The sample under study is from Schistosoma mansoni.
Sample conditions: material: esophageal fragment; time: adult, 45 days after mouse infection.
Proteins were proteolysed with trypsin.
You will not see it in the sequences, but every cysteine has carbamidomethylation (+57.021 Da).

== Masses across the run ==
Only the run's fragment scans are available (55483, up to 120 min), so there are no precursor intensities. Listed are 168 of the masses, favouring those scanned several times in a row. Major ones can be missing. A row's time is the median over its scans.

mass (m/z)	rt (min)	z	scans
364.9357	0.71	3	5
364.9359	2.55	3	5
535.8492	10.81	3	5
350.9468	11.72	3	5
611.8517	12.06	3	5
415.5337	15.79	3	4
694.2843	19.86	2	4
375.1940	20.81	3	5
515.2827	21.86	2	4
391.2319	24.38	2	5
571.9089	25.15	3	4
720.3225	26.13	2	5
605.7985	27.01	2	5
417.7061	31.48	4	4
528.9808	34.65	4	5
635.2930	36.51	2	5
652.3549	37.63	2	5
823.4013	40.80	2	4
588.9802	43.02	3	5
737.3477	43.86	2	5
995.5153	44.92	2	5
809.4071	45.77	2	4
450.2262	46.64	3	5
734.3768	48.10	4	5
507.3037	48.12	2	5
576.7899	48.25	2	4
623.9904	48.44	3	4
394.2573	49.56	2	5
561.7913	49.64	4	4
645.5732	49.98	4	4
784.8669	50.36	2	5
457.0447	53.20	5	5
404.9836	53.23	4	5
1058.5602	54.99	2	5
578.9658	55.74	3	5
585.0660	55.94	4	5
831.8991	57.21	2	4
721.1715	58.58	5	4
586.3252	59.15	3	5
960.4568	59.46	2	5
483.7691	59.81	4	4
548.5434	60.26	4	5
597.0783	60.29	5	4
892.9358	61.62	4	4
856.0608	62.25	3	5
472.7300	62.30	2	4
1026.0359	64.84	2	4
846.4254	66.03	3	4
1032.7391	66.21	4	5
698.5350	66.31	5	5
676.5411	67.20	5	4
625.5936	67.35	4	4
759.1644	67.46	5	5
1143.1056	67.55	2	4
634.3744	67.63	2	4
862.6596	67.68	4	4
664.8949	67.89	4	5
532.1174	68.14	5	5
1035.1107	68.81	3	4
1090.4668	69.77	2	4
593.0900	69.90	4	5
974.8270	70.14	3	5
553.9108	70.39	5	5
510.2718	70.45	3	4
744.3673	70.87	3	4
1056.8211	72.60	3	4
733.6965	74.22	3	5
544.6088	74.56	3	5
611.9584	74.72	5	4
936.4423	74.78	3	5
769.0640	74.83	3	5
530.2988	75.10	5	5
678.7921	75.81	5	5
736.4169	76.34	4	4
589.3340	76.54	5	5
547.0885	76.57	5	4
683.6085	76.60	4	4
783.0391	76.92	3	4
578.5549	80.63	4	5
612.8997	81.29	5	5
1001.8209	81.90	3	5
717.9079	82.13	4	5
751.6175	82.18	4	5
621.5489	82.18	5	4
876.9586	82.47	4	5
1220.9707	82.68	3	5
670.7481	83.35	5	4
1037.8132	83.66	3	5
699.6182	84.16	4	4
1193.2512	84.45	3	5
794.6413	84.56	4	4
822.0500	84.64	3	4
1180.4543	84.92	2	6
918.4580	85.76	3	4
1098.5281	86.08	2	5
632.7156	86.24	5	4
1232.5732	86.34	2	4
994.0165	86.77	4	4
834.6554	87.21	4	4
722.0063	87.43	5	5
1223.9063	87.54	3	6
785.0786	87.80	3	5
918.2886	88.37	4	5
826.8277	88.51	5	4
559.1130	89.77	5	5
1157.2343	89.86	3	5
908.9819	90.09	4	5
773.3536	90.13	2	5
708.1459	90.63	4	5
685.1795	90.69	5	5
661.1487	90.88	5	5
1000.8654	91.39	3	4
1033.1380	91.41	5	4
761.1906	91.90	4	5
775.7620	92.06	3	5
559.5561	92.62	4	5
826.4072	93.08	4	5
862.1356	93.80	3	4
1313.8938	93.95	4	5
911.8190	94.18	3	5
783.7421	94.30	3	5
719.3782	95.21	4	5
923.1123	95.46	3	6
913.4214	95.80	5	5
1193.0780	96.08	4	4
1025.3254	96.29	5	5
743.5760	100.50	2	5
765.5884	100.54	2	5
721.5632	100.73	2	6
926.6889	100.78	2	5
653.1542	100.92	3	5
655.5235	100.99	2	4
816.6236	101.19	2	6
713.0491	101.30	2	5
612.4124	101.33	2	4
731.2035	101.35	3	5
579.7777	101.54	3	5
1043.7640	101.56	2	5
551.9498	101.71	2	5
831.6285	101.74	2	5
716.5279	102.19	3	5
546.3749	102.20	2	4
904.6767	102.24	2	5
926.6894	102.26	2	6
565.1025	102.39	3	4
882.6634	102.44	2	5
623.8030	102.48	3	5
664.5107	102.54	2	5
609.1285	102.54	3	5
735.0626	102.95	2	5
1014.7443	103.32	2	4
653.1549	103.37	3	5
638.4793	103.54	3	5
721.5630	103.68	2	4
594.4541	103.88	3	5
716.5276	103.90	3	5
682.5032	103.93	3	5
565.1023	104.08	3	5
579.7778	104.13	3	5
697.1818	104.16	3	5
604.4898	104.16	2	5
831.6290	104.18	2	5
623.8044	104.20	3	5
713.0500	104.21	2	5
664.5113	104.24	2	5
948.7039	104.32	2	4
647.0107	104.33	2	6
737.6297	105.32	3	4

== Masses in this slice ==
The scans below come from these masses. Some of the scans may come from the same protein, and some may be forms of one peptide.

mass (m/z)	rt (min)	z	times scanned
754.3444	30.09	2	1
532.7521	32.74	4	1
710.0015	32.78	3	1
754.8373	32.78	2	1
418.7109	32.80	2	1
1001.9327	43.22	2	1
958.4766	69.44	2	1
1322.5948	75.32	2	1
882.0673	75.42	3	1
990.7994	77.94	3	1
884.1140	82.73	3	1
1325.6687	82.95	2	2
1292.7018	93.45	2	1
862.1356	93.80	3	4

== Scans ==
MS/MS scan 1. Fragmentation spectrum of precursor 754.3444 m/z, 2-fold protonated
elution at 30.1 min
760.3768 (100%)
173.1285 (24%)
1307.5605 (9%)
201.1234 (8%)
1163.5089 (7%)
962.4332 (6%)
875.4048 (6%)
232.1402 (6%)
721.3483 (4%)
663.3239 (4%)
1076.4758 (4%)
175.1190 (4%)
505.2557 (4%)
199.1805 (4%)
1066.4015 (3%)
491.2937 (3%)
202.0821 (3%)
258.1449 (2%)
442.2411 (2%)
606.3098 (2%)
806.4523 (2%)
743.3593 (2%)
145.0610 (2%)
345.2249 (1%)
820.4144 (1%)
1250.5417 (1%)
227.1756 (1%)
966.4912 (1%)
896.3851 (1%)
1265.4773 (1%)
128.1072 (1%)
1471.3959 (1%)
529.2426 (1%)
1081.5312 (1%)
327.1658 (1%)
Labelled peaks: 175.1190 -> y1, 232.1402 -> y2, 345.2249 -> y3, 505.2557 -> y4, 663.3239 -> y6, 760.3768 -> y7, 875.4048 -> y8, 962.4332 -> y9, 1076.4758 -> y10, 1163.5089 -> y11, 1250.5417 -> y12, 1307.5605 -> y13, 201.1234 -> b2, 258.1449 -> b3, 327.1658 -> b4-H2O, 173.1285 -> a2, 145.0610 -> internal-GS, 202.0821 -> internal-SN, 529.2426 -> internal-PGTCI
Leading candidate: SIGSSNSDPGTCIGR
Match probability: 99%
Lower-ranked matches: n/a

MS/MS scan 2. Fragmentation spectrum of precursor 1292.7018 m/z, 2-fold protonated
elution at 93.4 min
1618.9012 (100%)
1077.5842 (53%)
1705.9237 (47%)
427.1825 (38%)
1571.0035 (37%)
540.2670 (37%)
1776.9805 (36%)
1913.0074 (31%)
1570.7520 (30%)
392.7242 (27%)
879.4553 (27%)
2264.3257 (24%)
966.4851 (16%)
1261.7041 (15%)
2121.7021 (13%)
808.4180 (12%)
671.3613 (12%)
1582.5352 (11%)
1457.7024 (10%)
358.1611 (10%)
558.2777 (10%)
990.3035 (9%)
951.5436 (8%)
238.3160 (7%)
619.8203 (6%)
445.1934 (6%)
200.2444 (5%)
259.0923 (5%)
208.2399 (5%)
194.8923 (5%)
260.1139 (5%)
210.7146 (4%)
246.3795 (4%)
Labelled peaks: 1077.5842 -> y10, 1261.7041 -> y12, 1618.9012 -> y15, 1776.9805 -> y17, 259.0923 -> b2, 358.1611 -> b3, 445.1934 -> b4, 558.2777 -> b5, 671.3613 -> b6, 808.4180 -> b7, 879.4553 -> b8, 966.4851 -> b9, 427.1825 -> b4-H2O, 540.2670 -> b5-H2O
Leading candidate: [Acetyl]-SEVSLLHASPFIALPFVGAFVGQR
Match probability: 90%
Lower-ranked matches: n/a

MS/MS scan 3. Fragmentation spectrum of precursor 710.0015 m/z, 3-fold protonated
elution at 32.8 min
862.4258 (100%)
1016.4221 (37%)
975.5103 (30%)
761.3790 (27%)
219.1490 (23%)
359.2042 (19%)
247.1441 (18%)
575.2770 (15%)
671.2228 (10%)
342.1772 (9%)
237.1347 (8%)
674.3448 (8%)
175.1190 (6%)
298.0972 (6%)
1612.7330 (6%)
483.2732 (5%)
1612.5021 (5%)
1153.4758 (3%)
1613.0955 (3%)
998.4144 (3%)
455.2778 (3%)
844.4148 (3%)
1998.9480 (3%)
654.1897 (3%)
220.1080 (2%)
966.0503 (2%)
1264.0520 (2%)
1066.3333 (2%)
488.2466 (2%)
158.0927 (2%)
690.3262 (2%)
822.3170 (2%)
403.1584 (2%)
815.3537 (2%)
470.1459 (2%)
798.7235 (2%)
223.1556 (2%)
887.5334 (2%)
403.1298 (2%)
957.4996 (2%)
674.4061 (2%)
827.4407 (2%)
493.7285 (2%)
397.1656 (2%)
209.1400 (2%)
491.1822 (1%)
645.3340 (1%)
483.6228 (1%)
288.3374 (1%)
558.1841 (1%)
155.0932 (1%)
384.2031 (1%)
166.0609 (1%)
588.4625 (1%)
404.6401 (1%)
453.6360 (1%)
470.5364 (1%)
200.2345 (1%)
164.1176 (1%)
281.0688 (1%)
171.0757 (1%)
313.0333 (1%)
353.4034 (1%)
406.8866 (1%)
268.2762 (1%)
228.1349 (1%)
Labelled peaks: 175.1190 -> y1, 359.2042 -> y3, 488.2466 -> y4, 575.2770 -> y5, 674.3448 -> y6, 761.3790 -> y7, 862.4258 -> y8, 975.5103 -> y9, 247.1441 -> b2, 483.2732 -> b4, 815.3537 -> b7, 1016.4221 -> b9, 1153.4758 -> b10, 158.0927 -> y1-NH3, 342.1772 -> y3-NH3, 844.4148 -> y8-H2O, 957.4996 -> y9-H2O, 998.4144 -> b9-H2O, 219.1490 -> a2, 455.2778 -> a4, 209.1400 -> internal-VH-CO, 237.1347 -> internal-VH, 298.0972 -> internal-HC, 384.2031 -> internal-FVH, 397.1656 -> internal-VHC, 470.1459 -> internal-HCGD
Leading candidate: VFVHCGDSNHLTSVSEPSR
Match probability: 99%
Lower-ranked matches: n/a

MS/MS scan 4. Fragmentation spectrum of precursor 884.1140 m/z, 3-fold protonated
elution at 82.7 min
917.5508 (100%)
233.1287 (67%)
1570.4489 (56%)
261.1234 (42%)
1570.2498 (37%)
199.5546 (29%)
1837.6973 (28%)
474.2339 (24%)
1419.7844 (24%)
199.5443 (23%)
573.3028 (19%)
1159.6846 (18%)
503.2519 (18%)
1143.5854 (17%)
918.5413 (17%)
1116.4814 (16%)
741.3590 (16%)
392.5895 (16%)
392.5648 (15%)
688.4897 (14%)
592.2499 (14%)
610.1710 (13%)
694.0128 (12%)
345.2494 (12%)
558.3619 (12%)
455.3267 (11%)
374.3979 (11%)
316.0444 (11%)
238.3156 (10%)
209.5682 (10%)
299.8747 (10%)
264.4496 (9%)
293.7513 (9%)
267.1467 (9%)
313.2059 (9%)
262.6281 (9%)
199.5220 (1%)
Labelled peaks: 345.2494 -> y3, 558.3619 -> y5, 917.5508 -> y8, 1159.6846 -> y10, 1419.7844 -> y12, 741.3590 -> b6-H2O, 474.2339 -> internal-PYVN, 503.2519 -> internal-PYLE, 573.3028 -> internal-PYVNV
Leading candidate: EQWTTIEDDIPYLEPYVNVVVK
Match probability: 60%
Lower-ranked matches: n/a

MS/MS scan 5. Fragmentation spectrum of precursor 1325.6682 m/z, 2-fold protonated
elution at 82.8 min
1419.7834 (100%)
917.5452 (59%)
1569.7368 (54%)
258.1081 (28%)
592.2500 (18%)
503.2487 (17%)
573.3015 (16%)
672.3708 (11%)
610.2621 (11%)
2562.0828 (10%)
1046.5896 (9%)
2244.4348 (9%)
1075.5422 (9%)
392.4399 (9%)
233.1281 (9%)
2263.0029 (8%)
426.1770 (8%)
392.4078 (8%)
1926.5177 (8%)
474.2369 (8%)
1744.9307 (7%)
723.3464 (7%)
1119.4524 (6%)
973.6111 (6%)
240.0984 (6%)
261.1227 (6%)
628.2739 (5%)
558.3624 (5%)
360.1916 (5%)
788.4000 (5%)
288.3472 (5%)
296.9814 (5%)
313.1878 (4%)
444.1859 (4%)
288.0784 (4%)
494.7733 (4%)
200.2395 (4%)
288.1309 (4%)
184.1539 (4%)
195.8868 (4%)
Labelled peaks: 558.3624 -> y5, 917.5452 -> y8, 1046.5896 -> y9, 1419.7834 -> y12, 258.1081 -> b2, 444.1859 -> b3, 1744.9307 -> y15-H2O, 240.0984 -> b2-H2O, 426.1770 -> b3-H2O, 628.2739 -> b5-H2O, 233.1281 -> internal-PY-CO, 261.1227 -> internal-PY, 313.1878 -> internal-VNV, 360.1916 -> internal-PYV, 474.2369 -> internal-PYVN, 503.2487 -> internal-PYLE, 573.3015 -> internal-PYVNV, 672.3708 -> internal-PYVNVV
Leading candidate: EQWTTIEDDIPYLEPYVNVVVK
Match probability: 90%
Lower-ranked matches: n/a

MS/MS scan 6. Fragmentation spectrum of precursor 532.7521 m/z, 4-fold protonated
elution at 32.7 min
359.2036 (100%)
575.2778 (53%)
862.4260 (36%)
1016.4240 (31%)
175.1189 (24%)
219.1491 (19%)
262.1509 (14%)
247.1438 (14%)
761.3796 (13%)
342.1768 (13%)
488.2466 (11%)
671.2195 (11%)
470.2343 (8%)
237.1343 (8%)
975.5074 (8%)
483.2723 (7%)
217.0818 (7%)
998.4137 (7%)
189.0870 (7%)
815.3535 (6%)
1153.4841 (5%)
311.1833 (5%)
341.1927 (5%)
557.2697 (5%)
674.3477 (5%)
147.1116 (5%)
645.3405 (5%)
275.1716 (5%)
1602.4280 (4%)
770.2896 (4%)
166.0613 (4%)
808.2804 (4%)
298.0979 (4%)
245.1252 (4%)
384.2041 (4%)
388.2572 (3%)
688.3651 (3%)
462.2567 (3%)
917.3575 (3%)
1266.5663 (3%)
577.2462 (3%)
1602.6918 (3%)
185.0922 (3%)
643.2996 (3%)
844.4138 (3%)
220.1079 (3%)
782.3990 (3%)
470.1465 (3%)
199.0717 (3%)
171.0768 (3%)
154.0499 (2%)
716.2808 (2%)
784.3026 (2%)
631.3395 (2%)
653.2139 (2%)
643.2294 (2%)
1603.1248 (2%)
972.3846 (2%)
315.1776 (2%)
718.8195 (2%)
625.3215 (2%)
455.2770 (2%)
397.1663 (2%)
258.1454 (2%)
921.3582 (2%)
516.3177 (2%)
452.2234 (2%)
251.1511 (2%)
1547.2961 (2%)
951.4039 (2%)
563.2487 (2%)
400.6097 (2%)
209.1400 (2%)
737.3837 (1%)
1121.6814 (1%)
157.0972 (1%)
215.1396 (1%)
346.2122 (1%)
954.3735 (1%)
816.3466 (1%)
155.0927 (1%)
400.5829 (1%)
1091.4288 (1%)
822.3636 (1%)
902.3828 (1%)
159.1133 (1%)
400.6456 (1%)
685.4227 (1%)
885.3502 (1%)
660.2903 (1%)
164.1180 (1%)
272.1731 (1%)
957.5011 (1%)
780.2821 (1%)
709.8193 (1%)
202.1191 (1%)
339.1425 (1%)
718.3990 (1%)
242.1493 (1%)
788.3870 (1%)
Same neutral mass as scan 3, in a different charge state and at about the same time. Recurring here: scan 3's y1, y3, y4, y5, y6, y7, y8 and y9.
Labelled peaks: 175.1189 -> y1, 262.1509 -> y2, 359.2036 -> y3, 488.2466 -> y4, 575.2778 -> y5, 674.3477 -> y6, 761.3796 -> y7, 862.4260 -> y8, 975.5074 -> y9, 247.1438 -> b2, 346.2122 -> b3, 483.2723 -> b4, 643.2996 -> b5, 815.3535 -> b7, 902.3828 -> b8, 1016.4240 -> b9, 1153.4841 -> b10, 577.2462 -> b10 2+, 1266.5663 -> b11, 245.1252 -> y2-NH3, 341.1927 -> y3-H2O, 342.1768 -> y3-NH3, 470.2343 -> y4-H2O, 557.2697 -> y5-H2O, 844.4138 -> y8-H2O, 957.5011 -> y9-H2O, 998.4137 -> b9-H2O, 718.8195 -> b13-H2O 2+, 219.1491 -> a2, 455.2770 -> a4, 157.0972 -> internal-PS-CO, 171.0768 -> internal-TS-H2O, 185.0922 -> internal-PS, 189.0870 -> internal-TS, 199.0717 -> internal-SE-H2O, 209.1400 -> internal-VH-CO, 215.1396 -> internal-LT, 217.0818 -> internal-SE, 237.1343 -> internal-VH, 251.1511 -> internal-HL, 298.0979 -> internal-HC, 339.1425 -> internal-SNH, 384.2041 -> internal-FVH, 397.1663 -> internal-VHC, 452.2234 -> internal-SNHL, 470.1465 -> internal-HCGD
Leading candidate: VFVHCGDSNHLTSVSEPSR
Match probability: 99%
Lower-ranked matches: n/a

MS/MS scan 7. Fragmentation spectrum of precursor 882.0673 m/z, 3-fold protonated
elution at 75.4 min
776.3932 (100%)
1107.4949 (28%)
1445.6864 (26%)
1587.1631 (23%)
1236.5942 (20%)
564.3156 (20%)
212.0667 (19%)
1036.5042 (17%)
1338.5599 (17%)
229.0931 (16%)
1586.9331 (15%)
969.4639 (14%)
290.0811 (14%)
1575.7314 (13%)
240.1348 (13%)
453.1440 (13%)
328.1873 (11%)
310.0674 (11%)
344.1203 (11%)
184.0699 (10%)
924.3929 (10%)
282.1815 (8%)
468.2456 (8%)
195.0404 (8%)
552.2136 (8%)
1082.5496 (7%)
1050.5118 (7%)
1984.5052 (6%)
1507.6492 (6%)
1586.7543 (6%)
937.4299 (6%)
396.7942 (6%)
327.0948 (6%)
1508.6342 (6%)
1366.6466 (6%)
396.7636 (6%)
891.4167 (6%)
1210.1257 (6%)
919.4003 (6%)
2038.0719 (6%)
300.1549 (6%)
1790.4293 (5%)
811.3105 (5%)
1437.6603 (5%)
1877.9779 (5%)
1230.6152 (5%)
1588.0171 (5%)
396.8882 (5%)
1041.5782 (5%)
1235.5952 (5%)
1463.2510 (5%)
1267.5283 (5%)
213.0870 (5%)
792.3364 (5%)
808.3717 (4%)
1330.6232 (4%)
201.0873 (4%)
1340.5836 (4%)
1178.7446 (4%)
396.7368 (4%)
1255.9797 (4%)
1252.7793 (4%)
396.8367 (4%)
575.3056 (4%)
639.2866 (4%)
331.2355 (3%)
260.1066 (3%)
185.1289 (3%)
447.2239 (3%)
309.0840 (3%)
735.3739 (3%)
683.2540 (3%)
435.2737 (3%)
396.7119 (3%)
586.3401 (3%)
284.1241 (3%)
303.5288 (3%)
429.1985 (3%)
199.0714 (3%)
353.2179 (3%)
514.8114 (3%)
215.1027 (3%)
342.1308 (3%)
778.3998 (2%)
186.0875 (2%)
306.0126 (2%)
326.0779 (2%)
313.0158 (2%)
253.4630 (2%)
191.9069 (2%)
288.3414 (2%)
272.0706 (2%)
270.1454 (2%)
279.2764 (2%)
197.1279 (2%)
Labelled peaks: 435.2737 -> y3, 564.3156 -> y4, 776.3932 -> y6, 891.4167 -> y7, 1107.4949 -> y9, 1267.5283 -> y10, 1338.5599 -> y11, 290.0811 -> b2, 453.1440 -> b3, 552.2136 -> b4, 683.2540 -> b5, 811.3105 -> b6, 924.3929 -> b7, 272.0706 -> b2-H2O, 240.1348 -> internal-PAA, 270.1454 -> internal-TPA, 342.1308 -> internal-EDP
Leading candidate: CEYVMQLITPAACSEDPDELFR
Match probability: 90%
Lower-ranked matches: n/a
Likely co-fragmented peptide: NNDPALADFIESEFLHEQEDAIK, charge 3, m/z 882.42; its peaks: 229.0931 -> b2, 331.2355 -> y3, 344.1203 -> b3, 575.3056 -> y5, 969.4639 -> y8, 1082.5496 -> y9, 1445.6864 -> y12

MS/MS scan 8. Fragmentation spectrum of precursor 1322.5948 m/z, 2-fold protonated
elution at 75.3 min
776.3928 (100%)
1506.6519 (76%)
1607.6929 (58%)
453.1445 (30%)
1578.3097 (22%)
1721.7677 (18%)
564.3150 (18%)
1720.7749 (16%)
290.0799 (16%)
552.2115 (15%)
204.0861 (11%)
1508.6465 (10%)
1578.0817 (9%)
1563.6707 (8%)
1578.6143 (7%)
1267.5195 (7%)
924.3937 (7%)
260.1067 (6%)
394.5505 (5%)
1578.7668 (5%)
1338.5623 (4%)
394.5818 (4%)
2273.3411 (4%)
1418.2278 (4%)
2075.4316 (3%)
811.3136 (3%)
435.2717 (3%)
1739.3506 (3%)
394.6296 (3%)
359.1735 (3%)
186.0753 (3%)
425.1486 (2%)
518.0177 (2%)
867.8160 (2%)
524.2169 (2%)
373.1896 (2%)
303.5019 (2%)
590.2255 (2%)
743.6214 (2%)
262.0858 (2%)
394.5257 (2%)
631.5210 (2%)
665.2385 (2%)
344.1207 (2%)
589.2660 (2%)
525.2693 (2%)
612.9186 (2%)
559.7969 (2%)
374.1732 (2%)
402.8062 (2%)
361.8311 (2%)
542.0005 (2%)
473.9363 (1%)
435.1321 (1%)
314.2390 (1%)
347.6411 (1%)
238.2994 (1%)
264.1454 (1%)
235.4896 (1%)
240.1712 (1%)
The same neutral mass as scan 7, at another charge and at about the same time. Shared peaks include that scan's b4, b6, b7, y3, y4, y6, y10 and y11.
Labelled peaks: 435.2717 -> y3, 564.3150 -> y4, 776.3928 -> y6, 1267.5195 -> y10, 1338.5623 -> y11, 1506.6519 -> y13, 1607.6929 -> y14, 1720.7749 -> y15, 290.0799 -> b2, 453.1445 -> b3, 552.2115 -> b4, 811.3136 -> b6, 924.3937 -> b7, 435.1321 -> b3-H2O, 665.2385 -> b5-H2O, 262.0858 -> a2, 425.1486 -> a3, 524.2169 -> a4, 260.1067 -> internal-MQ, 359.1735 -> internal-VMQ, 373.1896 -> internal-MQL, 1721.7677 -> y15 M+1
Leading candidate: CEYVMQLITPAACSEDPDELFR
Match probability: 99%
Lower-ranked matches: n/a

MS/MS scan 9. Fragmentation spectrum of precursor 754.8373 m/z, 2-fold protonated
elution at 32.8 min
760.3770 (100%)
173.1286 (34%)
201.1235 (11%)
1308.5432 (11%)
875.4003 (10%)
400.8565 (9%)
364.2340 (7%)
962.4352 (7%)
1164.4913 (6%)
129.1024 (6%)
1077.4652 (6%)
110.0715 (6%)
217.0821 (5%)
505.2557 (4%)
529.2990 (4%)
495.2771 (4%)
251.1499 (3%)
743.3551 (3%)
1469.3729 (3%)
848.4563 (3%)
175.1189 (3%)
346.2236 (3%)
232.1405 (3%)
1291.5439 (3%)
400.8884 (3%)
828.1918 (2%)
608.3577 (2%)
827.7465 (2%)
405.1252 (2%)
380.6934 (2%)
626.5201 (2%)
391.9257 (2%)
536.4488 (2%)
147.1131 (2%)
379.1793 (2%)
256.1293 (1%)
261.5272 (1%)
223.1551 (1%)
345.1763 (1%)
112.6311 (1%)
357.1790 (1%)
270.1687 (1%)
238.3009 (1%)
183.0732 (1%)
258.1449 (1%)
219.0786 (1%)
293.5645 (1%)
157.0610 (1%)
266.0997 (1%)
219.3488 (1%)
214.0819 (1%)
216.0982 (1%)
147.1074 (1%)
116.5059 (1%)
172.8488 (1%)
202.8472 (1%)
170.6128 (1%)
Compared with scan 1, the neutral mass is about 0.99 Da heavier. Shared peaks include scan 1's b2, b3, y1, y2, y4, y7, y8 and y9. Moved by the same mass: scan 1's y10 to 1077.4652, y11 to 1164.4913, y13 to 1308.5432.
Labelled peaks: 175.1189 -> y1, 232.1405 -> y2, 505.2557 -> y4, 760.3770 -> y7, 380.6934 -> y7 2+, 875.4003 -> y8, 962.4352 -> y9, 1077.4652 -> y10, 1164.4913 -> y11, 1308.5432 -> y13, 201.1235 -> b2, 258.1449 -> b3, 345.1763 -> b4, 743.3551 -> y7-NH3, 173.1286 -> a2, 256.1293 -> internal-PGT, 405.1252 -> internal-SN[Deamidated]SD
Leading candidate: SIGSSN[Deamidated]SDPGTCIGR
Match probability: 99%
Lower-ranked matches: n/a

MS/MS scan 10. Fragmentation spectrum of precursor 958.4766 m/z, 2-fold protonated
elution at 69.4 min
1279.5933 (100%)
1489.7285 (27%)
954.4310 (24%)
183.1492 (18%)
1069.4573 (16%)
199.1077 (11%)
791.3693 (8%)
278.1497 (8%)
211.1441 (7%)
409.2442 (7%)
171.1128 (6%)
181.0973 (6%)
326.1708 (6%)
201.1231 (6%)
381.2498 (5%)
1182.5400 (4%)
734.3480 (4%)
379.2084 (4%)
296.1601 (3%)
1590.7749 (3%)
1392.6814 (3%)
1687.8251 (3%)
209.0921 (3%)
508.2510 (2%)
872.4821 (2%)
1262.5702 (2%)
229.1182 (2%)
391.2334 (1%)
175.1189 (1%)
Labelled peaks: 175.1189 -> y1, 379.2084 -> y3, 508.2510 -> y4, 734.3480 -> y6, 791.3693 -> y7, 954.4310 -> y8, 1069.4573 -> y9, 1182.5400 -> y10, 1279.5933 -> y11, 1392.6814 -> y12, 1489.7285 -> y13, 1590.7749 -> y14, 1687.8251 -> y15, 229.1182 -> b2, 326.1708 -> b3, 1262.5702 -> y11-NH3, 201.1231 -> a2, 171.1128 -> internal-PT-CO, 181.0973 -> internal-PT-H2O, 183.1492 -> internal-IP-CO, 199.1077 -> internal-PT, 211.1441 -> internal-IP, 278.1497 -> internal-PTP-H2O, 296.1601 -> internal-PTP, 409.2442 -> internal-IPTP
Leading candidate: DIPTPIPIDYGPEEGFR
Match probability: 99%
Lower-ranked matches: n/a

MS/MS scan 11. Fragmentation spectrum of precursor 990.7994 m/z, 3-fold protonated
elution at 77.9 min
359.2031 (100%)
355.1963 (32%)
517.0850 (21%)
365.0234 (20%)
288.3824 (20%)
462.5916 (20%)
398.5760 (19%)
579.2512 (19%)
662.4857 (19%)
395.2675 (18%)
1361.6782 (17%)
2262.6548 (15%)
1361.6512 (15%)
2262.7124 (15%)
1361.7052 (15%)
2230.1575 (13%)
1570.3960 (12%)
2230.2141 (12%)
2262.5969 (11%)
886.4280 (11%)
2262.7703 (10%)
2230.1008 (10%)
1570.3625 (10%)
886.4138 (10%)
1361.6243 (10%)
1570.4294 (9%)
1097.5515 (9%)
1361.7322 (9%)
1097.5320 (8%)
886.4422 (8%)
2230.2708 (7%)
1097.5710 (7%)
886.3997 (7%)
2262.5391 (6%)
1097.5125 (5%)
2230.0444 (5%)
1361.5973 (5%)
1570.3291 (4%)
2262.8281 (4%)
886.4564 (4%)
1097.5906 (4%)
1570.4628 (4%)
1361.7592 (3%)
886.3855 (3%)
Labelled peaks: none
Leading candidate: unknown

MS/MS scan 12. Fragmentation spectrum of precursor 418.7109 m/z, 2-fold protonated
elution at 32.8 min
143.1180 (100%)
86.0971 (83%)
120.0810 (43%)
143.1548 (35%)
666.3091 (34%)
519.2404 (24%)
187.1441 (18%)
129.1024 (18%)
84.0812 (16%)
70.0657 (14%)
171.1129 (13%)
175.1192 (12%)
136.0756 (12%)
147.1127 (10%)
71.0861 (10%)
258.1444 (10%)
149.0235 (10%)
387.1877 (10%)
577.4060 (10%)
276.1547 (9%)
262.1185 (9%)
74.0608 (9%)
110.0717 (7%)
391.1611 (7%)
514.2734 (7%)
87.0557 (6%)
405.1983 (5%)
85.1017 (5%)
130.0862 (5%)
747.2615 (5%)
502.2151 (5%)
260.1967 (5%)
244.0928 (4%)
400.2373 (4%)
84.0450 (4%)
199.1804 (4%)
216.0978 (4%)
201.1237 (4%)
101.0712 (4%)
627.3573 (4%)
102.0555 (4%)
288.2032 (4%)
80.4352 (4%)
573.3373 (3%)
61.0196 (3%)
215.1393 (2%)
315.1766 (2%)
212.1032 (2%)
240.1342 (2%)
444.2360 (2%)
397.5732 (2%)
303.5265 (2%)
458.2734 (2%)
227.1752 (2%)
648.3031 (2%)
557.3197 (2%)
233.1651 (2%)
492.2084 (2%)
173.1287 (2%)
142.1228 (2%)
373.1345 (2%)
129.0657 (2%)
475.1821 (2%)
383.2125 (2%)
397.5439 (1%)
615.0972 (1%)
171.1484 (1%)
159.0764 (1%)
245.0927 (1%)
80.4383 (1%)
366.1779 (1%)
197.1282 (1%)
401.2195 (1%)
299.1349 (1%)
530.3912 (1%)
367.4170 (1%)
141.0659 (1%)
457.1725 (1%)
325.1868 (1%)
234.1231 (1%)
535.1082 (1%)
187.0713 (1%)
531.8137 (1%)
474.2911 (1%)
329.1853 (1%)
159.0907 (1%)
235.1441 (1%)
Labelled peaks: 147.1127 -> y1, 276.1547 -> y2, 405.1983 -> y3, 519.2404 -> y4, 666.3091 -> y5, 171.1129 -> b2, 129.1024 -> y1-H2O, 130.0862 -> y1-NH3, 258.1444 -> y2-H2O, 387.1877 -> y3-H2O, 502.2151 -> y4-NH3, 648.3031 -> y5-H2O, 143.1180 -> a2, 216.0978 -> internal-NE-CO, 234.1231 -> internal-FN-CO, 244.0928 -> internal-NE, 262.1185 -> internal-FN, 373.1345 -> internal-NEE, 391.1611 -> internal-FNE, 84.0450 -> Imm-E-H2O, 84.0812 -> Imm-K-NH3, 86.0971 -> Imm-L/I, 87.0557 -> Imm-N, 102.0555 -> Imm-E, 120.0810 -> Imm-F
Leading candidate: GLFNEEK
Match probability: 99%
Lower-ranked matches: n/a

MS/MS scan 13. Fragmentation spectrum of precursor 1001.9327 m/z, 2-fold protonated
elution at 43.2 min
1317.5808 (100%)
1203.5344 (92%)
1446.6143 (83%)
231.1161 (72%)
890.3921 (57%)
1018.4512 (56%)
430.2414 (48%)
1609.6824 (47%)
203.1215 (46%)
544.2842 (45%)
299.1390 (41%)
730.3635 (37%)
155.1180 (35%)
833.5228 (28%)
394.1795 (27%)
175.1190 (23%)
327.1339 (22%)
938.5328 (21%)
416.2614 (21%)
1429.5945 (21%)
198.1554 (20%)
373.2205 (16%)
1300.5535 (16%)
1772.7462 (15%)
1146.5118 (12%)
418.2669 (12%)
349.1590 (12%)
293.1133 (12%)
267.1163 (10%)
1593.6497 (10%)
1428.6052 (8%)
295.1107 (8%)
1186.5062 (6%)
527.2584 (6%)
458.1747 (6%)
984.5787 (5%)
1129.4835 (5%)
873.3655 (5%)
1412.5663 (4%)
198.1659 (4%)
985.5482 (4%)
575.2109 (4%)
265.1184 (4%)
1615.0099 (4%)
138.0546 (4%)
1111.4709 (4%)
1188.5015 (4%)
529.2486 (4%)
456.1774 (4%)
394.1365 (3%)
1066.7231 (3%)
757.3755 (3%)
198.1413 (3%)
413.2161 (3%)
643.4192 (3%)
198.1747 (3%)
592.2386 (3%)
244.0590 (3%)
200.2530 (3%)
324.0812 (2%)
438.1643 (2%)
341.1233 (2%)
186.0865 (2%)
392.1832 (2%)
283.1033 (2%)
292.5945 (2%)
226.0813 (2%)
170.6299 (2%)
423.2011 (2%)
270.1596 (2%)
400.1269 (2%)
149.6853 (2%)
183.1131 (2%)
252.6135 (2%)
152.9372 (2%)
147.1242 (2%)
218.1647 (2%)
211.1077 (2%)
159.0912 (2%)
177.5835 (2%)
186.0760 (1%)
Labelled peaks: 175.1190 -> y1, 373.2205 -> y3, 430.2414 -> y4, 544.2842 -> y5, 730.3635 -> y6, 890.3921 -> y7, 1018.4512 -> y8, 1146.5118 -> y9, 1203.5344 -> y10, 1317.5808 -> y11, 1446.6143 -> y12, 1609.6824 -> y13, 1772.7462 -> y14, 231.1161 -> b2, 394.1795 -> b3, 413.2161 -> y4-NH3, 527.2584 -> y5-NH3, 873.3655 -> y7-NH3, 1129.4835 -> y9-NH3, 1186.5062 -> y10-NH3, 1300.5535 -> y11-NH3, 1428.6052 -> y12-H2O, 1429.5945 -> y12-NH3, 203.1215 -> a2, 186.0865 -> internal-GQ, 265.1184 -> internal-YE-CO, 267.1163 -> internal-MY-CO, 293.1133 -> internal-YE, 295.1107 -> internal-MY, 299.1390 -> internal-YY-CO, 327.1339 -> internal-YY, 438.1643 -> internal-YYE-H2O, 456.1774 -> internal-YYE, 458.1747 -> internal-MYY, 159.0912 -> Imm-W
Leading candidate: VMYYENGQQCWNGPTR
Match probability: 99%
Lower-ranked matches: n/a

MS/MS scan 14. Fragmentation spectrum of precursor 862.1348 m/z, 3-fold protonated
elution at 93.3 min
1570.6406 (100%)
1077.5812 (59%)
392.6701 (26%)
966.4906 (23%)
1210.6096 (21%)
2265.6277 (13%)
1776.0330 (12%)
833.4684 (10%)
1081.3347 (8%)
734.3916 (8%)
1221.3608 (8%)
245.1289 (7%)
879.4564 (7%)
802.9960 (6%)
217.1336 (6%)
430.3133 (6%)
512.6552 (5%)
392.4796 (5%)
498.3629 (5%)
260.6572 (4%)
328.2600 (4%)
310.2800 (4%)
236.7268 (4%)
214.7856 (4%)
Same neutral mass as scan 2, at another charge and at about the same time. The peaks in common include that scan's b8, b9 and y10.
Labelled peaks: 734.3916 -> y7, 833.4684 -> y8, 1077.5812 -> y10, 879.4564 -> b8, 966.4906 -> b9, 1210.6096 -> b11
Leading candidate: [Acetyl]-SEVSLLHASPFIALPFVGAFVGQR
Match probability: 90%
Lower-ranked matches: n/a

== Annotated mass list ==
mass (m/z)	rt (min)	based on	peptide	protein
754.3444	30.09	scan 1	SIGSSNSDPGTCIGR	Glucosidase 2 subunit beta (A0A3Q0KLU8)
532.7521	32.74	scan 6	VFVHCGDSNHLTSVSEPSR	Glucosidase 2 subunit beta (A0A3Q0KLU8)
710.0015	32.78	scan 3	VFVHCGDSNHLTSVSEPSR	Glucosidase 2 subunit beta (A0A3Q0KLU8)
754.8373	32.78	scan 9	SIGSSN[Deamidated]SDPGTCIGR	Glucosidase 2 subunit beta (A0A3Q0KLU8)
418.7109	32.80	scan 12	GLFNEEK	Glucosidase 2 subunit beta (A0A3Q0KLU8)
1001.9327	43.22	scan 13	VMYYENGQQCWNGPTR	Glucosidase 2 subunit beta (A0A3Q0KLU8)
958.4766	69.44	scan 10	DIPTPIPIDYGPEEGFR	Glucosidase 2 subunit beta (A0A3Q0KLU8)
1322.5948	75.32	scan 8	CEYVMQLITPAACSEDPDELFR	Glucosidase 2 subunit beta (A0A3Q0KLU8)
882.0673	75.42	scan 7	CEYVMQLITPAACSEDPDELFR	Glucosidase 2 subunit beta (A0A3Q0KLU8)
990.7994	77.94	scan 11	no label	-
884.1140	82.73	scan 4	EQWTTIEDDIPYLEPYVNVVVK (uncertain)	Cytochrome b-c1 complex subunit 7 (O01374), if the peptide is right
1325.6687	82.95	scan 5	EQWTTIEDDIPYLEPYVNVVVK	Cytochrome b-c1 complex subunit 7 (O01374)
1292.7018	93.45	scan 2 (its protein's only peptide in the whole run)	[Acetyl]-SEVSLLHASPFIALPFVGAFVGQR	Putative peripheral-type benzodiazepine receptor (G4VJX2) (rests on one peptide)
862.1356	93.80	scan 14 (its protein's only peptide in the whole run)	[Acetyl]-SEVSLLHASPFIALPFVGAFVGQR	Putative peripheral-type benzodiazepine receptor (G4VJX2) (rests on one peptide)

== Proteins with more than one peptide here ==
- Scans 1, 3, 6, 7, 8, 9, 10, 12 and 13: 6 peptides of Glucosidase 2 subunit beta (A0A3Q0KLU8). These scans cover residues 159-165, 308-324, 355-369, 385-400 and 404-444 of its 450 residues.